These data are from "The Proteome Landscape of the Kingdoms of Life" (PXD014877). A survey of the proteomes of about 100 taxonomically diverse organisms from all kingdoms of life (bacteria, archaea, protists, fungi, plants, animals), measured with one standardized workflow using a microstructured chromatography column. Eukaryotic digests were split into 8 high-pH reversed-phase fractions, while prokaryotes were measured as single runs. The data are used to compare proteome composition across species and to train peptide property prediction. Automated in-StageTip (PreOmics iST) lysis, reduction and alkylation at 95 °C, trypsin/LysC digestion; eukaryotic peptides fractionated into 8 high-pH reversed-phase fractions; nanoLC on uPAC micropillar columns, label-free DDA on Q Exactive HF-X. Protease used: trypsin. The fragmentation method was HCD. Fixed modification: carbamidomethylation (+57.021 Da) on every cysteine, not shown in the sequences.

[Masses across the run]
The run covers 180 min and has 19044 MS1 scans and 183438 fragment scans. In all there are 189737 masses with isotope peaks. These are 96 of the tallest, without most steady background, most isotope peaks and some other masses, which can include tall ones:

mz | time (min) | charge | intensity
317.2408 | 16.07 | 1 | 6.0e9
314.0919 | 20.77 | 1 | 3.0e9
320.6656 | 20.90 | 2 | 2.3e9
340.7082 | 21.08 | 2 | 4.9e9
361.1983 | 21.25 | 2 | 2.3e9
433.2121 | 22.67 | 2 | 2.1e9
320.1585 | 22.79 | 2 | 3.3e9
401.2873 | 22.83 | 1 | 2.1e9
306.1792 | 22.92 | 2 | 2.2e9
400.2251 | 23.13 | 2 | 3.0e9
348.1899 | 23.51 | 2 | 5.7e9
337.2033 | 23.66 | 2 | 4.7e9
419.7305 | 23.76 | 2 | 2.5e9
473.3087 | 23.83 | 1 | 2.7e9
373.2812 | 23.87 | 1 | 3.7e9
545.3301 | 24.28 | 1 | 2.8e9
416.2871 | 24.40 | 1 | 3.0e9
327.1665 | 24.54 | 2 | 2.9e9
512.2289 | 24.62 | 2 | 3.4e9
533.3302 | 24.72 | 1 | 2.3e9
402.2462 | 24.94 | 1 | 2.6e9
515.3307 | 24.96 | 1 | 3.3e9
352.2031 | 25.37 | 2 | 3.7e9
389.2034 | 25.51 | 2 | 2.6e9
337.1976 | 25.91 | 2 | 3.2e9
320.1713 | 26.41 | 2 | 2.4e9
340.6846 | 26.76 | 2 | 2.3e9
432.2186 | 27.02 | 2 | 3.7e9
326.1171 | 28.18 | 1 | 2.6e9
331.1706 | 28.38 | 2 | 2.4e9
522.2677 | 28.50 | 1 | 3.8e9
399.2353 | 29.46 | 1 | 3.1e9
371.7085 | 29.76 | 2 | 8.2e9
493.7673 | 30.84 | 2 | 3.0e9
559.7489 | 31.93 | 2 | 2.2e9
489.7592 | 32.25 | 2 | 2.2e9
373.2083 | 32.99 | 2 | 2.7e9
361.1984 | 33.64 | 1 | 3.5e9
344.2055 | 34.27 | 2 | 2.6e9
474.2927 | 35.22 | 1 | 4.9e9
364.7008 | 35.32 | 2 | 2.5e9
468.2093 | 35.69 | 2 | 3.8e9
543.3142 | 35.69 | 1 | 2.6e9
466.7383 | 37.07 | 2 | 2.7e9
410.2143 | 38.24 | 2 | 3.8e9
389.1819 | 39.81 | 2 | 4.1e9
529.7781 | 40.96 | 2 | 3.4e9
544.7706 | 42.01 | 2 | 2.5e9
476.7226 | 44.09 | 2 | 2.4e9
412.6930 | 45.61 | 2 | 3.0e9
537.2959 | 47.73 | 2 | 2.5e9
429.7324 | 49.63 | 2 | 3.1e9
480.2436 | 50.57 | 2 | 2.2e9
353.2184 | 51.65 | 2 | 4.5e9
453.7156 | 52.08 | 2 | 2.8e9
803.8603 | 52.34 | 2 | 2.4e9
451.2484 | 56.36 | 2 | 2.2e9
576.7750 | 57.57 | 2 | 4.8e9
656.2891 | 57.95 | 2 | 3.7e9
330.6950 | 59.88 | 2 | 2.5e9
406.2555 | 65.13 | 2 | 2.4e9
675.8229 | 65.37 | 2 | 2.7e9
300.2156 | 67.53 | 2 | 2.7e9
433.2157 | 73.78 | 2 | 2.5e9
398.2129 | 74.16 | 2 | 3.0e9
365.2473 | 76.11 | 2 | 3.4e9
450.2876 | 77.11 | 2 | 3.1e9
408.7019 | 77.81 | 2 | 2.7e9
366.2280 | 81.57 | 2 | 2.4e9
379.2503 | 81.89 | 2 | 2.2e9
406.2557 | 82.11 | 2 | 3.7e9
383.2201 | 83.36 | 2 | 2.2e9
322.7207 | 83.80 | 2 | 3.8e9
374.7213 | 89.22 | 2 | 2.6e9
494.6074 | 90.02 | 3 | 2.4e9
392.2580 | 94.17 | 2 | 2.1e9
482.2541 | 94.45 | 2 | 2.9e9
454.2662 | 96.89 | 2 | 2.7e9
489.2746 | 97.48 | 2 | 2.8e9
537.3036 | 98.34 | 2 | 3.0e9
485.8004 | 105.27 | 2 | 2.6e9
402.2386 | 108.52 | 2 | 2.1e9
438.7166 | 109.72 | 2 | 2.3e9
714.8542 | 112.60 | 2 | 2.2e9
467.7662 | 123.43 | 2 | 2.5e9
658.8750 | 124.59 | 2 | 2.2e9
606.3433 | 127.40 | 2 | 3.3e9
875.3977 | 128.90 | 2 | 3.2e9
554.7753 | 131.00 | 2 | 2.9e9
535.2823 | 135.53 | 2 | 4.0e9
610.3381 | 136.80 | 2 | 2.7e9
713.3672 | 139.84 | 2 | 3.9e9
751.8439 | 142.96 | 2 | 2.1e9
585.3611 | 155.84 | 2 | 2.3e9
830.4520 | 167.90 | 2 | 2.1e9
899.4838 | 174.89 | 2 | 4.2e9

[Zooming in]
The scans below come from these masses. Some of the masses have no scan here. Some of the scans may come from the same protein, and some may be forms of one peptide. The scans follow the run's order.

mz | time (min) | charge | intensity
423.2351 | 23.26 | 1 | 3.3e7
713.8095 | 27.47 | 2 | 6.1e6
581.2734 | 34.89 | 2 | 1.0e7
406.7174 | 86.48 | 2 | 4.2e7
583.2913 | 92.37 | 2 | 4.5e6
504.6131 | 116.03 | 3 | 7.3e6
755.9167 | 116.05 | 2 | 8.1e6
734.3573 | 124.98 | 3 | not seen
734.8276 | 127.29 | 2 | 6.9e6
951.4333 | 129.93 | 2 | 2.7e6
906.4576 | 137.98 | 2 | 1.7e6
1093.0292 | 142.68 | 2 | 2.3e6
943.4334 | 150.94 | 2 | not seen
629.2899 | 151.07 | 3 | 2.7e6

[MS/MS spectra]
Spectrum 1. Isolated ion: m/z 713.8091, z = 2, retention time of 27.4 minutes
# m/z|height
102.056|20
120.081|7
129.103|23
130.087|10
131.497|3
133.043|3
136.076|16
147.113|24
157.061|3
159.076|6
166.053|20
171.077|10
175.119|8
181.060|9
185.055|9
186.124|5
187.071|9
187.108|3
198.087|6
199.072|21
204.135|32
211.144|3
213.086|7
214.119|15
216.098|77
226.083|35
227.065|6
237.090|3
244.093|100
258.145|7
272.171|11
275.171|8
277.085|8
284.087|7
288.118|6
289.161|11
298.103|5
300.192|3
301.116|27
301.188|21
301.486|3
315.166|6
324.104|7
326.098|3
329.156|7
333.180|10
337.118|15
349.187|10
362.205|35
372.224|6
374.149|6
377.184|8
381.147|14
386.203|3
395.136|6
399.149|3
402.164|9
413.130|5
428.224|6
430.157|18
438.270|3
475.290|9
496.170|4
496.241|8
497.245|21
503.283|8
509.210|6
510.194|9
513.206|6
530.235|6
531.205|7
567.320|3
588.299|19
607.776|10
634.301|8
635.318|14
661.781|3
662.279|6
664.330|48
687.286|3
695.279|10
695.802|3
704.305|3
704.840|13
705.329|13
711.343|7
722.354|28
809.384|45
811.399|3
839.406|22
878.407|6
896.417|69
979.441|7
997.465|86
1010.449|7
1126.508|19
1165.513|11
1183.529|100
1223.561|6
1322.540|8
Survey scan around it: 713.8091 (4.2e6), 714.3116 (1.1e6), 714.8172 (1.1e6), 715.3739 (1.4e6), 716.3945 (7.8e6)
Annotation: 1183.529 y11, 244.093 b2, 997.465 y9, 216.098 a2, 896.417 y8, 809.384 y7, 362.205 y3, 226.083 b2-H2O, 722.354 y6, 301.116 b3, 147.113 y1, 129.103 y1-H2O, 102.056 immonium E, 1126.508 y10, 430.157 b4, 635.318 y5, 705.329 y6-NH3, 1165.513 y11-H2O, 130.087 y1-NH3, 475.290 y4, 187.071 int EG, 402.164 a4, 275.171 y2, 284.087 b3-NH3, 258.145 y2-NH3, 531.205 b5, 288.118 int GET, 227.065 b2-NH3, 159.076 int EG-CO, 878.407 y8-H2O, 413.130 b4-NH3, 133.043 immonium C(cam)
Proposed peptide: NEGETSSSCLSQK 99%
Source protein: Regulator of telomere elongation helicase 1 (RTEL1, A0A8V0ZVY2)

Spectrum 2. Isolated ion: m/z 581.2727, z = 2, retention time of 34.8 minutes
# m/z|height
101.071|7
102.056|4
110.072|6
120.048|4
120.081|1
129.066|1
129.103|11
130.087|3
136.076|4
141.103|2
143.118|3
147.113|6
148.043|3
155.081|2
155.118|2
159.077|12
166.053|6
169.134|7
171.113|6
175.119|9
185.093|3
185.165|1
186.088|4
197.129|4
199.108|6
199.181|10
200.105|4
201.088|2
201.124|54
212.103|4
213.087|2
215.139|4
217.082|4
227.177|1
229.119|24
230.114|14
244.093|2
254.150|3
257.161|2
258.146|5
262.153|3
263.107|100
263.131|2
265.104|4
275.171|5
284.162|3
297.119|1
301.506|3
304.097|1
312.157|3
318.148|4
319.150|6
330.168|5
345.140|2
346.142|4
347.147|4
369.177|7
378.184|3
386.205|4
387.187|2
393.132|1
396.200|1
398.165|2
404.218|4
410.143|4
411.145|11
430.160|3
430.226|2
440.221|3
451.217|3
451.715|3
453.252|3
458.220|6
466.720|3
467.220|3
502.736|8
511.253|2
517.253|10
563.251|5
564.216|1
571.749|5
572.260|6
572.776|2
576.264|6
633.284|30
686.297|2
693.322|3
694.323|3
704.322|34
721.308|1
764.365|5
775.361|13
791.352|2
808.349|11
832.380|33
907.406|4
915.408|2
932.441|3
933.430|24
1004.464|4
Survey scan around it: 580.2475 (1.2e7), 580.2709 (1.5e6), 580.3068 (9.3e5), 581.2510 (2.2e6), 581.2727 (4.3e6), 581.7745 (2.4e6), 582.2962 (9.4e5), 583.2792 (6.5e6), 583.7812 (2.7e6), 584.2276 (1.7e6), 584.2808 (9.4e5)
Annotation: 201.124 a2, 704.322 y7, 832.380 y9, 633.284 y6, 933.430 y10, 229.119 b2, 230.114 int TGA, 775.361 y8, 159.077 int TG, 129.103 y1-H2O, 101.071 immonium Q, 369.177 b4-H2O, 576.264 y5, 458.220 b5, 147.113 y1, 275.171 y2, 330.168 b3, 258.146 y2-NH3, 404.218 y3, 386.205 y3-H2O, 215.139 int LT, 102.056 immonium E, 197.129 int LT-H2O, 186.088 int AGG, 212.103 int TGA-H2O, 200.105 int GAA, 130.087 y1-NH3, 467.220 y10++, 312.157 b3-H2O, 430.160 int GDEQ, 257.161 y2-H2O, 915.408 y10-H2O, 511.253 b6-H2O, 387.187 b4, 129.066 int GA
Proposed peptide: DLTGAAGGDEQK 99%
Source protein: Regulator of telomere elongation helicase 1 (RTEL1, A0A8V0ZVY2)

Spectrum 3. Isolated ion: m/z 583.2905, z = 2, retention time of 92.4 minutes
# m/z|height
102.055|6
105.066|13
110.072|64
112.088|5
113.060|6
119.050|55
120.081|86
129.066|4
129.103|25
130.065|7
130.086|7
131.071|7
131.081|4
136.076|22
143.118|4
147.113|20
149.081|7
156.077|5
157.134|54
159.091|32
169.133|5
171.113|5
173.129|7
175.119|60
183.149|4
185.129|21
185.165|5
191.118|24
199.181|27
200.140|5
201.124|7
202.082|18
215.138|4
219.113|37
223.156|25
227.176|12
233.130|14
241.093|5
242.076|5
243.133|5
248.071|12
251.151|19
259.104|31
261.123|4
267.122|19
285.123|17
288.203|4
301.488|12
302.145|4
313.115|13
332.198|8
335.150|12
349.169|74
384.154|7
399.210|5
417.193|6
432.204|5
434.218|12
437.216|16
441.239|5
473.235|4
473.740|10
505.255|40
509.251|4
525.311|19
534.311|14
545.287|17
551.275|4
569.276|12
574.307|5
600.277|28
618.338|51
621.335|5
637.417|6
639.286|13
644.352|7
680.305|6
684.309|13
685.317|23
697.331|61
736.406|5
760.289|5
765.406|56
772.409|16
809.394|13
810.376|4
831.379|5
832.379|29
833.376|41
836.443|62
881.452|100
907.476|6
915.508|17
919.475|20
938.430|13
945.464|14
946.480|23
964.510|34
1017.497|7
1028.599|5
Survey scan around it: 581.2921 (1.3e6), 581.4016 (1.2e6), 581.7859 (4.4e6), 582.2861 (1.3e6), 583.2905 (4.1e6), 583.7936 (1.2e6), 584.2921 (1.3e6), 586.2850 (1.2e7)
Annotation: 120.081 immonium F, 836.443 y7, 175.119 y1, 765.406 y6, 618.338 y5, 505.255 y4, 964.510 y9, 259.104 b3, 202.082 b2, 313.115 b4-NH3, 434.218 y3, 335.150 y2, 384.154 b5-NH3, 907.476 y8, 417.193 y3-NH3, 241.093 b3-H2O, 242.076 b3-NH3, 112.088 immonium R-NH3
Proposed peptide: SNGAAFLAVCR 99%
Source protein: Regulator of telomere elongation helicase 1 (RTEL1, A0A8V0ZVY2)
Looks chimeric with: FALFDEQHR, 2+, precursor 581.79. Ions: 219.113 b2, 332.198 b3, 569.276 y4, 684.309 y5, 831.379 y6

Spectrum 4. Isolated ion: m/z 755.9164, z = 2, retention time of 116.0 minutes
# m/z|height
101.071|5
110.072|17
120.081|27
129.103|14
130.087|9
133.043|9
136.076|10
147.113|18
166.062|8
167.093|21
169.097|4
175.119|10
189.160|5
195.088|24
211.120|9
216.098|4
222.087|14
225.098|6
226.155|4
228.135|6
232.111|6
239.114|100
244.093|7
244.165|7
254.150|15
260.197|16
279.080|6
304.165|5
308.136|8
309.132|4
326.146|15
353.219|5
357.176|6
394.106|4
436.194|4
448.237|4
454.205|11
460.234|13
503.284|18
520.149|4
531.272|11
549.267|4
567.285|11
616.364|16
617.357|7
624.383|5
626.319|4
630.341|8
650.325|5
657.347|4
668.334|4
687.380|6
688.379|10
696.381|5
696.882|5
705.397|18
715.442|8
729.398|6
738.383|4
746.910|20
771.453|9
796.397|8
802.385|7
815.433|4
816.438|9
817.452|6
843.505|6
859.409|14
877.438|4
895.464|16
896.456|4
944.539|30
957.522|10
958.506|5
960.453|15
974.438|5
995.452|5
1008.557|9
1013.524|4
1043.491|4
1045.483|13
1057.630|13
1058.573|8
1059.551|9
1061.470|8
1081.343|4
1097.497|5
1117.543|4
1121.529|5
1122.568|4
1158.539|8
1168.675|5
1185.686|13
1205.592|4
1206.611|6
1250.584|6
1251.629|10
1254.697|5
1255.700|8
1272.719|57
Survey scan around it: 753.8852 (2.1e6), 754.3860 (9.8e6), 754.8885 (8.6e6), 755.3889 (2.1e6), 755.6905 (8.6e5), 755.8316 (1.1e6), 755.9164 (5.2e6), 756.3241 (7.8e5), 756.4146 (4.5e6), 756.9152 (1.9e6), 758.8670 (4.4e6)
Annotation: 239.114 b2, 1272.719 y11, 944.539 y8, 746.910 parent-H2O++, 147.113 y1, 503.284 y4, 705.397 y12++, 110.072 immonium H, 260.197 y2, 895.464 b8, 616.364 y5, 326.146 b3, 129.103 y1-H2O, 1185.686 y10, 1057.630 y9, 567.285 b5, 454.205 b4, 1251.629 b11, 130.087 y1-NH3, 211.120 a2, 1008.557 b9, 308.136 b3-H2O, 1255.700 y11-NH3, 715.442 y6, 796.397 b7, 244.093 int NE, 357.176 int INE, 228.135 int QV, 843.505 y7, 225.098 int HS, 1168.675 y10-NH3, 101.071 immonium Q, 696.882 y12-NH3++, 650.325 b6-H2O, 1254.697 y11-H2O, 696.381 y12-H2O++, 668.334 b6, 436.194 b4-H2O, 448.237 b8++, 216.098 int SQ, 626.319 b11++
Proposed peptide: THSQLTQVINELK 99%
Source protein: Regulator of telomere elongation helicase 1 (RTEL1, A0A8V0ZVY2)

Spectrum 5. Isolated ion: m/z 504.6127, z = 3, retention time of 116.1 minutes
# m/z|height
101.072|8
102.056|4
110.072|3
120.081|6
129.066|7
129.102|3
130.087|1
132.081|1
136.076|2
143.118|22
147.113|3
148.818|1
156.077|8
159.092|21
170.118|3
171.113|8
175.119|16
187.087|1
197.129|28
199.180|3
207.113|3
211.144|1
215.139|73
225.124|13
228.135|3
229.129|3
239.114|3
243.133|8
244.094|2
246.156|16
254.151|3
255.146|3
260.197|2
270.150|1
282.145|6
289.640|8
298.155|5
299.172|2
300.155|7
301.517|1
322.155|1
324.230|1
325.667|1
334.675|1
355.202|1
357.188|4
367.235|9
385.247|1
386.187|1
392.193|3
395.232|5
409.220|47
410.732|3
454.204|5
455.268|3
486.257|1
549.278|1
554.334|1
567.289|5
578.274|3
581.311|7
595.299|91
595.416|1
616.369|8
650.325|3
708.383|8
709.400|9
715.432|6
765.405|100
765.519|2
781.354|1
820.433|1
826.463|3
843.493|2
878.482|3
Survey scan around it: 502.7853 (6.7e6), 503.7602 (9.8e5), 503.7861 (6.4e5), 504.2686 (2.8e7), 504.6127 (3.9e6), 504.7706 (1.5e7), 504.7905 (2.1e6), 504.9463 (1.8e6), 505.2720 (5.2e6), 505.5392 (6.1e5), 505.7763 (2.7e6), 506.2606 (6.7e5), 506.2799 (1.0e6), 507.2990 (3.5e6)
Annotation: 616.369 y5, 101.072 immonium Q, 715.432 y6, 298.155 a3, 454.204 b4, 567.289 b5, 102.056 immonium E, 239.114 b2, 650.325 b6-H2O, 110.072 immonium H, 147.113 y1, 826.463 y7-NH3, 129.102 y1-H2O, 260.197 y2, 843.493 y7, 334.675 b6++, 486.257 y4-NH3, 325.667 b6-H2O++, 130.087 y1-NH3, 549.278 b5-H2O
Proposed peptide: THSQLTQVINELK isolated at M+1 90%
Source protein: Regulator of telomere elongation helicase 1 (RTEL1, A0A8V0ZVY2)

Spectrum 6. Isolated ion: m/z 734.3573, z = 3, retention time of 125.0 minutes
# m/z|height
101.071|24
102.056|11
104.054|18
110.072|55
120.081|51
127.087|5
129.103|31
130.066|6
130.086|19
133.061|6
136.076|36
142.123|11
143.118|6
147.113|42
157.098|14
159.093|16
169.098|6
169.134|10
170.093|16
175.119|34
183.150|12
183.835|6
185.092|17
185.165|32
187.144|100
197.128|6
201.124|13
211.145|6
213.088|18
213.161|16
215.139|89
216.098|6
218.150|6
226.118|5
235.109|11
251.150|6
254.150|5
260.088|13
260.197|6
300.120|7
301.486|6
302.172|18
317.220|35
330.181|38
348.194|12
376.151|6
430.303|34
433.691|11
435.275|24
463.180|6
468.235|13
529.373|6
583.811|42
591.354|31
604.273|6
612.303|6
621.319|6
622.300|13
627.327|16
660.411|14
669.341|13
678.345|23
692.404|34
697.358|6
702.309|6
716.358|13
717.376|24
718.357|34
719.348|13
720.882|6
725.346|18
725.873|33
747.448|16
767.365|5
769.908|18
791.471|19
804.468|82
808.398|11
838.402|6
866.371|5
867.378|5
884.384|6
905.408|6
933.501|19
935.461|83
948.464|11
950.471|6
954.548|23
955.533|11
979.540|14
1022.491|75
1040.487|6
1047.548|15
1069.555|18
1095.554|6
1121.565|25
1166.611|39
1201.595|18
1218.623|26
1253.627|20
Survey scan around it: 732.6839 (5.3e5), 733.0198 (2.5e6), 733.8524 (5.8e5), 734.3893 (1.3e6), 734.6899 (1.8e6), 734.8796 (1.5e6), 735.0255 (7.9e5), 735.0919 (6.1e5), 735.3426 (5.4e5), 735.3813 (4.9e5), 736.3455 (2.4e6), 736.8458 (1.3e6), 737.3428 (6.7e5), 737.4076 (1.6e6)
Annotation: 187.144 a2, 215.139 b2, 804.468 y8, 147.113 y1, 136.076 immonium Y, 317.220 y3, 430.303 y4, 129.103 y1-H2O, 1218.623 y12, 933.501 y9, 130.086 y1-NH3, 104.054 immonium M, 1201.595 y12-NH3, 747.448 y7, 1047.548 y10, 660.411 y6, 102.056 immonium E, 260.197 y2, 884.384 b8, 197.128 b2-H2O, 529.373 y5, 1040.487 b10, 867.378 b8-H2O 13C, 254.150 b3-H2O, 866.371 b8-H2O
Proposed peptide: LTGSYNTM(ox)VGNNEGSMVLGLK 75% / LTGSYNTM(ox)VGNNEGSMVLGIK 25%
These differ only by I and L, which have the same mass.
Source protein: SAMM50 sorting and assembly machinery component (SAMM50, E1C8A2) (or a close relative)

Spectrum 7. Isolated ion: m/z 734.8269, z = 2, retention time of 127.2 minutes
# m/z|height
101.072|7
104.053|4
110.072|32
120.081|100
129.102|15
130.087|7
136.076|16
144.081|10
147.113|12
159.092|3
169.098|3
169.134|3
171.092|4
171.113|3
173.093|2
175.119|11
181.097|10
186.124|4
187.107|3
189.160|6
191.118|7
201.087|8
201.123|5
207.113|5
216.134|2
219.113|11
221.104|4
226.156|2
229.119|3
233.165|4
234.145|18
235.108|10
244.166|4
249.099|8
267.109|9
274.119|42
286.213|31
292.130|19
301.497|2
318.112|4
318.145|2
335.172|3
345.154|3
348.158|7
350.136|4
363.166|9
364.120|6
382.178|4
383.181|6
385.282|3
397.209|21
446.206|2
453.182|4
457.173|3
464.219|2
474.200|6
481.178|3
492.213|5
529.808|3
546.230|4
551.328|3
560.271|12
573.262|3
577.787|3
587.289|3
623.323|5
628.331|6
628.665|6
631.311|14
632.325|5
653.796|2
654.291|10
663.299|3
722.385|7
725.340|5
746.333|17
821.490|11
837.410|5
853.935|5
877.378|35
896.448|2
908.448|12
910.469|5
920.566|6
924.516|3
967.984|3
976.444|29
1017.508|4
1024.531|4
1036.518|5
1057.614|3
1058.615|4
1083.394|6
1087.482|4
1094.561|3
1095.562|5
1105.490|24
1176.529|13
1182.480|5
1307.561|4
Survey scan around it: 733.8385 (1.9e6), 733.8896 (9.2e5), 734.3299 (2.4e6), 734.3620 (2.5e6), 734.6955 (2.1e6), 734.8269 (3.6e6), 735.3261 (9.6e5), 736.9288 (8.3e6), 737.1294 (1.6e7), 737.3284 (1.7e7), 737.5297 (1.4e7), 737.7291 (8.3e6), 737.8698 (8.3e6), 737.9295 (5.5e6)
Annotation: 120.081 immonium F, 274.119 b3-H2O, 877.378 y7, 976.444 y8, 1105.490 y9, 397.209 y3, 292.130 b3, 234.145 y2, 746.333 y6, 136.076 immonium Y, 129.102 y1-H2O, 631.311 y5, 1176.529 y10, 147.113 y1, 560.271 y4, 219.113 int FA, 235.108 int SF, 363.166 b4, 201.087 int AE, 191.118 int FA-CO, 130.087 y1-NH3, 348.158 int FAE, 474.200 b5-H2O, 201.123 int EV-CO, 207.113 int SF-CO, 492.213 b5, 318.112 int MDA, 350.136 int DAY, 1087.482 y9-H2O, 104.053 immonium M, 229.119 int EV, 335.172 a4, 573.262 b6-H2O, 345.154 b4-H2O, 481.178 int MDAY, 464.219 a5, 173.093 int AE-CO, 216.134 y2-H2O
Proposed peptide: GSFAEVMDAYYSK isolated at M+1 99%
Source protein: Regulator of telomere elongation helicase 1 (RTEL1, A0A8V0ZVY2)

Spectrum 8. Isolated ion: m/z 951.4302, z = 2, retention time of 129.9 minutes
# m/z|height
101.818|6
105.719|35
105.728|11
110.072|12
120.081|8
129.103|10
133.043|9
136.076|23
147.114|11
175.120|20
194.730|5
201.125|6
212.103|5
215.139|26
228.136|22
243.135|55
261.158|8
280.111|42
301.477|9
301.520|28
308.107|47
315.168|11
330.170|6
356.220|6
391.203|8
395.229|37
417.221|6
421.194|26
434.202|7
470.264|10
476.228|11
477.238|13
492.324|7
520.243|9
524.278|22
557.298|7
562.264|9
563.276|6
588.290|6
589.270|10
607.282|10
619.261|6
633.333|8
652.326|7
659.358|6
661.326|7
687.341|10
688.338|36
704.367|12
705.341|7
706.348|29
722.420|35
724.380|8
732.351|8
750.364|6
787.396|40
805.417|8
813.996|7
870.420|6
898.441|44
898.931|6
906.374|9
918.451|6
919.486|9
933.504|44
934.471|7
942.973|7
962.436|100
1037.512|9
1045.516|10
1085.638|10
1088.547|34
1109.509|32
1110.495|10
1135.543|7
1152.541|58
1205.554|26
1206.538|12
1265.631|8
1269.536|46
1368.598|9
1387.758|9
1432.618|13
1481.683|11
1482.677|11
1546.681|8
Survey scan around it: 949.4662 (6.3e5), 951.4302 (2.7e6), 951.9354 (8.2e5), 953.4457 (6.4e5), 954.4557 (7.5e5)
Annotation: 962.436 y9, 243.135 b2, 1269.536 y11, 898.441 y9-CH4SO, 1109.509 y10, 215.139 a2, 136.076 immonium Y, 175.120 y1, 1432.618 y12, 315.168 int VQS, 1045.516 y10-CH4SO, 470.264 b4, 520.243 int ELNY, 1368.598 y12-CH4SO, 133.043 immonium C(cam), 562.264 y5, 120.081 immonium F, 391.203 int LNY, 633.333 b5, 434.202 y4, 661.326 y6, 356.220 b3
Proposed peptide: LELNYCFPM(ox)GVQSGDR 99%
Source protein: SAMM50 sorting and assembly machinery component (SAMM50, E1C8A2)

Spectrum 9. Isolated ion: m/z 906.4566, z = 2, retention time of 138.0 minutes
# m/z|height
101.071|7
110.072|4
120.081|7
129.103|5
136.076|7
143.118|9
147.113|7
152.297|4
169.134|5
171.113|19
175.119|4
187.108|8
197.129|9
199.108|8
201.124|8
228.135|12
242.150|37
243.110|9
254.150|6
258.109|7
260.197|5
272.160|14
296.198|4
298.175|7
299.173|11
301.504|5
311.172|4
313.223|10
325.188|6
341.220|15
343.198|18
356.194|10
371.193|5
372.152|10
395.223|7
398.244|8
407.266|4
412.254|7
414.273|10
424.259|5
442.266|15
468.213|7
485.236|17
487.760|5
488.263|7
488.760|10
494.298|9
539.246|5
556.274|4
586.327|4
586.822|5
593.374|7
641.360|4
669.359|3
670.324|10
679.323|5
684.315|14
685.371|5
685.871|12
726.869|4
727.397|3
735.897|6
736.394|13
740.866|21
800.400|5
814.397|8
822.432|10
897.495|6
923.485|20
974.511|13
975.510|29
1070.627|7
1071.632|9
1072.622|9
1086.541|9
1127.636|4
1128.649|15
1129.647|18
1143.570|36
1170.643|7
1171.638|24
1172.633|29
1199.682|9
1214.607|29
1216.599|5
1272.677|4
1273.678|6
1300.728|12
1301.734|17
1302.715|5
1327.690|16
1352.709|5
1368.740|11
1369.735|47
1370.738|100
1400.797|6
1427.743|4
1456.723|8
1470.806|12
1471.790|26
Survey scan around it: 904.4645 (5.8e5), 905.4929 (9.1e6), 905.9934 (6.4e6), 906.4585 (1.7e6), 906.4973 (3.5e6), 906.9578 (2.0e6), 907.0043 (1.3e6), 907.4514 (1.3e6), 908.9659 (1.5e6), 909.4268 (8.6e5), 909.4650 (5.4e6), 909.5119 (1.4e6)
Annotation: 1143.570 y11, 1214.607 y12, 923.485 y9, 485.236 b4, 1327.690 y13, 228.135 b2, 822.432 y8, 356.194 b3, 494.298 y4, 1086.541 y10, 1456.723 y14, 147.113 y1, 101.071 immonium Q, 136.076 immonium Y, 120.081 immonium F, 468.213 b4-NH3, 260.197 y2, 129.103 y1-H2O, 407.266 y3, 641.360 a6, 669.359 b6
Proposed peptide: INQELAGYTGGDVSFLK 90%
Source protein: SAMM50 sorting and assembly machinery component (SAMM50, E1C8A2)

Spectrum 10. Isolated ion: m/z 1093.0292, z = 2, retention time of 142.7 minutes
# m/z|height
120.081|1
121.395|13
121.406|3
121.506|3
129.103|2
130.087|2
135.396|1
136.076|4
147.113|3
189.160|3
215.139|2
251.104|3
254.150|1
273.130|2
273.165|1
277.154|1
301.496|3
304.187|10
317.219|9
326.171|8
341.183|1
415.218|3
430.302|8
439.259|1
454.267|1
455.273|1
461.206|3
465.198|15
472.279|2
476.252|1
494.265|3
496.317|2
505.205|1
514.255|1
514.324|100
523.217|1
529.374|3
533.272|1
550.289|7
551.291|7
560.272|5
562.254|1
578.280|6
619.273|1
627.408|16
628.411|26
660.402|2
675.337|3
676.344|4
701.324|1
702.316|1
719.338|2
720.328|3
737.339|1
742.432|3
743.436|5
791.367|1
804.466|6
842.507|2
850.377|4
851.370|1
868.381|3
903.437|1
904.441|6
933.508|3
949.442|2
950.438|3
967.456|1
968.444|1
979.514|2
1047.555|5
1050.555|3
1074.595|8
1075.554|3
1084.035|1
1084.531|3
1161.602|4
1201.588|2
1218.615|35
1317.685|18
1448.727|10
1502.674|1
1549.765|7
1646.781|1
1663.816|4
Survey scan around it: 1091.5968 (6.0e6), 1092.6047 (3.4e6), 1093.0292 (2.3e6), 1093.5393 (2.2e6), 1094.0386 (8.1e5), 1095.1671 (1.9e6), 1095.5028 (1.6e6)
Annotation: 1218.615 y12, 1317.685 y13, 1448.727 y14, 317.219 y3, 430.302 y4, 1549.765 y15, 804.466 y8, 1047.555 y10, 1663.816 y16, 850.377 b8-H2O, 136.076 immonium Y, 1161.602 y11, 529.374 y5, 933.508 y9, 1084.531 parent-NH3++, 147.113 y1, 950.438 b9-NH3, 868.381 b8, 129.103 y1-H2O, 215.139 b2, 1201.588 y12-NH3, 949.442 b9-H2O, 130.087 y1-NH3, 719.338 b7-H2O, 1084.035 parent-H2O++, 619.273 b6-NH3, 967.456 b9, 341.183 b4-H2O, 1646.781 y16-NH3, 851.370 b8-NH3, 254.150 b3-H2O
Proposed peptide: LTGSYNTMVGNNEGSMVLGLK 65% / LTGSYNTMVGNNEGSMVLGIK 25%
These differ only by I and L, which have the same mass.
Source protein: SAMM50 sorting and assembly machinery component (SAMM50, E1C8A2) (or a close relative)

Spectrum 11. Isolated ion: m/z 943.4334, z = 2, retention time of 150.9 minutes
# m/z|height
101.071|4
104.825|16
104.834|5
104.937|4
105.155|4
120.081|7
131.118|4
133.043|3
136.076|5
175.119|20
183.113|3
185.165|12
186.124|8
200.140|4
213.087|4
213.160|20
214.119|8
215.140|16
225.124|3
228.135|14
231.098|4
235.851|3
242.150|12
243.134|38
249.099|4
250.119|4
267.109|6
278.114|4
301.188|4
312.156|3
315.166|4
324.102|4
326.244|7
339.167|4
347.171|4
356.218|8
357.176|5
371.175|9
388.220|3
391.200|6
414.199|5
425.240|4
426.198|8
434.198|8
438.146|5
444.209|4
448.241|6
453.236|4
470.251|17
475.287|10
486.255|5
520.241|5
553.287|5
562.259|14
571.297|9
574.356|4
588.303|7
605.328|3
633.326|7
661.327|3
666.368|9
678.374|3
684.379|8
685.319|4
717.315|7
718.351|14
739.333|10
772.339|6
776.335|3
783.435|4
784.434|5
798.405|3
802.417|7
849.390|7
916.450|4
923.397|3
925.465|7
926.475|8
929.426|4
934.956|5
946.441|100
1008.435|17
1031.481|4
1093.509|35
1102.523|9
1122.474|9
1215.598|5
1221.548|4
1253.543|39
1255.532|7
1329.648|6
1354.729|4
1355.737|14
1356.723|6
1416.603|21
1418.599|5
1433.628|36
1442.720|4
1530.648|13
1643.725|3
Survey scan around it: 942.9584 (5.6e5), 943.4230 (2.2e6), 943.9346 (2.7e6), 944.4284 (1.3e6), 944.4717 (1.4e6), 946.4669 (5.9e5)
Against scan 8, this peptide measures about 15.99 Da lighter. Shared peaks include that scan's b2, b3, b5, y1, y4, y5 and y6. Shifted by that mass: that scan's y9 to 946.441, y10 to 1093.509, y11 to 1253.543, y12 to 1416.603.
Annotation: 946.441 y9, 1253.543 y11, 243.134 b2, 1093.509 y10, 1416.603 y12, 175.119 y1, 215.140 a2, 718.351 y7, 228.135 int LN, 562.259 y5, 1530.648 y13, 356.218 b3, 434.198 y4, 849.390 y8, 633.326 b5, 120.081 immonium F, 391.200 int LNY, 136.076 immonium Y, 438.146 int NYC, 357.176 int ELN, 520.241 int ELNY, 278.114 int NY, 101.071 immonium Q, 339.167 int ELN-H2O, 250.119 int NY-CO, 200.140 int LN-CO, 453.236 b4-NH3, 347.171 y3, 324.102 int YC, 315.166 int VQS, 133.043 immonium C(cam), 661.327 y6, 605.328 a5, 225.124 b2-H2O, 1643.725 y14, 923.397 b7-NH3, 776.335 b6-NH3
Proposed peptide: LELNYCFPMGVQSGDR 99%
Source protein: SAMM50 sorting and assembly machinery component (SAMM50, E1C8A2)

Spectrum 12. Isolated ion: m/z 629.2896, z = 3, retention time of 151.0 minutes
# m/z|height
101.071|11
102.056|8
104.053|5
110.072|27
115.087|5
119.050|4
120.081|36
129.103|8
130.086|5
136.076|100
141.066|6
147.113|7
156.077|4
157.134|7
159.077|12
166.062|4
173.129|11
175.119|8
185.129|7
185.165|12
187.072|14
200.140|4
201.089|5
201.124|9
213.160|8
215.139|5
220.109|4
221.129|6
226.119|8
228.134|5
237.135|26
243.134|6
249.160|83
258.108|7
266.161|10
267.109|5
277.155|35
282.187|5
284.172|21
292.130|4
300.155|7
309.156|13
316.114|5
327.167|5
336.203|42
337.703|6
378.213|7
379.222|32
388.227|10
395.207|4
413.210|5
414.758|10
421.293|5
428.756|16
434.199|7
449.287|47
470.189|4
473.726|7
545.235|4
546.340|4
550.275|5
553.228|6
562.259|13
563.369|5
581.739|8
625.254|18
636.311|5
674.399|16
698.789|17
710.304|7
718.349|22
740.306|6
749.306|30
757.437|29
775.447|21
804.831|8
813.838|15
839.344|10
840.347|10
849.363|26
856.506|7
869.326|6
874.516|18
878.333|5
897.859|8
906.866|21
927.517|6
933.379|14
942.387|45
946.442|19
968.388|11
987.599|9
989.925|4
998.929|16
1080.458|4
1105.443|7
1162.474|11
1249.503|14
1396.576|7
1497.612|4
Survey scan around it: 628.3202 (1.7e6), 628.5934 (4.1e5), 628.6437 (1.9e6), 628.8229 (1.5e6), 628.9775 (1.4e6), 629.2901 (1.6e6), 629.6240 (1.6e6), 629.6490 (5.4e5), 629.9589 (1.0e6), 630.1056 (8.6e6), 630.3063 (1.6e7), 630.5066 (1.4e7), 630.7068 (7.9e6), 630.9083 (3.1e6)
The same neutral mass as scan 11, in a different charge state and at about the same time. The peaks in common include scan 11's b2, y1, y4, y5, y7 and y9.
Annotation: 136.076 immonium Y, 120.081 immonium F, 718.349 y7, 946.442 y9, 562.259 y5, 101.071 immonium Q, 175.119 y1, 102.056 immonium E, 473.726 y9++, 434.199 y4, 243.134 b2, 104.053 immonium M, 215.139 a2, 545.235 y5-NH3
Proposed peptide: LELNYCFPMGVQSGDR 90%
Source protein: SAMM50 sorting and assembly machinery component (SAMM50, E1C8A2)
Looks chimeric with: VHVLPQTVLYIADAETFSGHEECHEHK, 5+, precursor 630.10. Ions: 147.113 y1, 237.135 b2, 284.172 y2, 336.203 b3, 449.287 b4, 546.340 b5, 550.275 y4, 674.399 b6, 710.304 y5, 775.447 b7, 839.344 y6, 874.516 b8, 968.388 y7, 987.599 b9, 1105.443 y8, 1162.474 y9, 1249.503 y10, 1396.576 y11, 1497.612 y12

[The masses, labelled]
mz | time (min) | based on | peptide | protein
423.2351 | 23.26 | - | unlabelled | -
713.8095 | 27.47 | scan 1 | NEGETSSSCLSQK | RTEL1
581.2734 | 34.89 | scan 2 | DLTGAAGGDEQK | RTEL1
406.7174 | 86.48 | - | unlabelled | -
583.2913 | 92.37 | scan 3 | SNGAAFLAVCR | RTEL1
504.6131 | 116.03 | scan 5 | THSQLTQVINELK isolated at M+1 | RTEL1
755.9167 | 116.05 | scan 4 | THSQLTQVINELK | RTEL1
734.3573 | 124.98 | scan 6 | LTGSYNTM(ox)VGNNEGSMVLGLK (I or L uncertain) | SAMM50 (or a close relative)
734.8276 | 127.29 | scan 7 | GSFAEVMDAYYSK isolated at M+1 | RTEL1
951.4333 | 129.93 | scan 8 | LELNYCFPM(ox)GVQSGDR | SAMM50
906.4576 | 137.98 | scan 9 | INQELAGYTGGDVSFLK | SAMM50
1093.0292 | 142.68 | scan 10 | LTGSYNTMVGNNEGSMVLGLK (I or L uncertain) | SAMM50 (or a close relative)
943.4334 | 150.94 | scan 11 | LELNYCFPMGVQSGDR | SAMM50
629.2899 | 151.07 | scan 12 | LELNYCFPMGVQSGDR | SAMM50

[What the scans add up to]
- Scans 1, 2, 3, 4, 5 and 7: 5 peptides of Regulator of telomere elongation helicase 1 (RTEL1, A0A8V0ZVY2). These scans cover residues 115-127, 597-609, 615-625, 1149-1160 and 1201-1213 of its 1307 residues.
- Scans 6, 8, 9, 10, 11 and 12: 3 peptides of SAMM50 sorting and assembly machinery component (SAMM50, E1C8A2). These scans cover residues 128-148, 281-297 and 440-455 of its 469 residues. 1 of the peptides could also come from a close relative.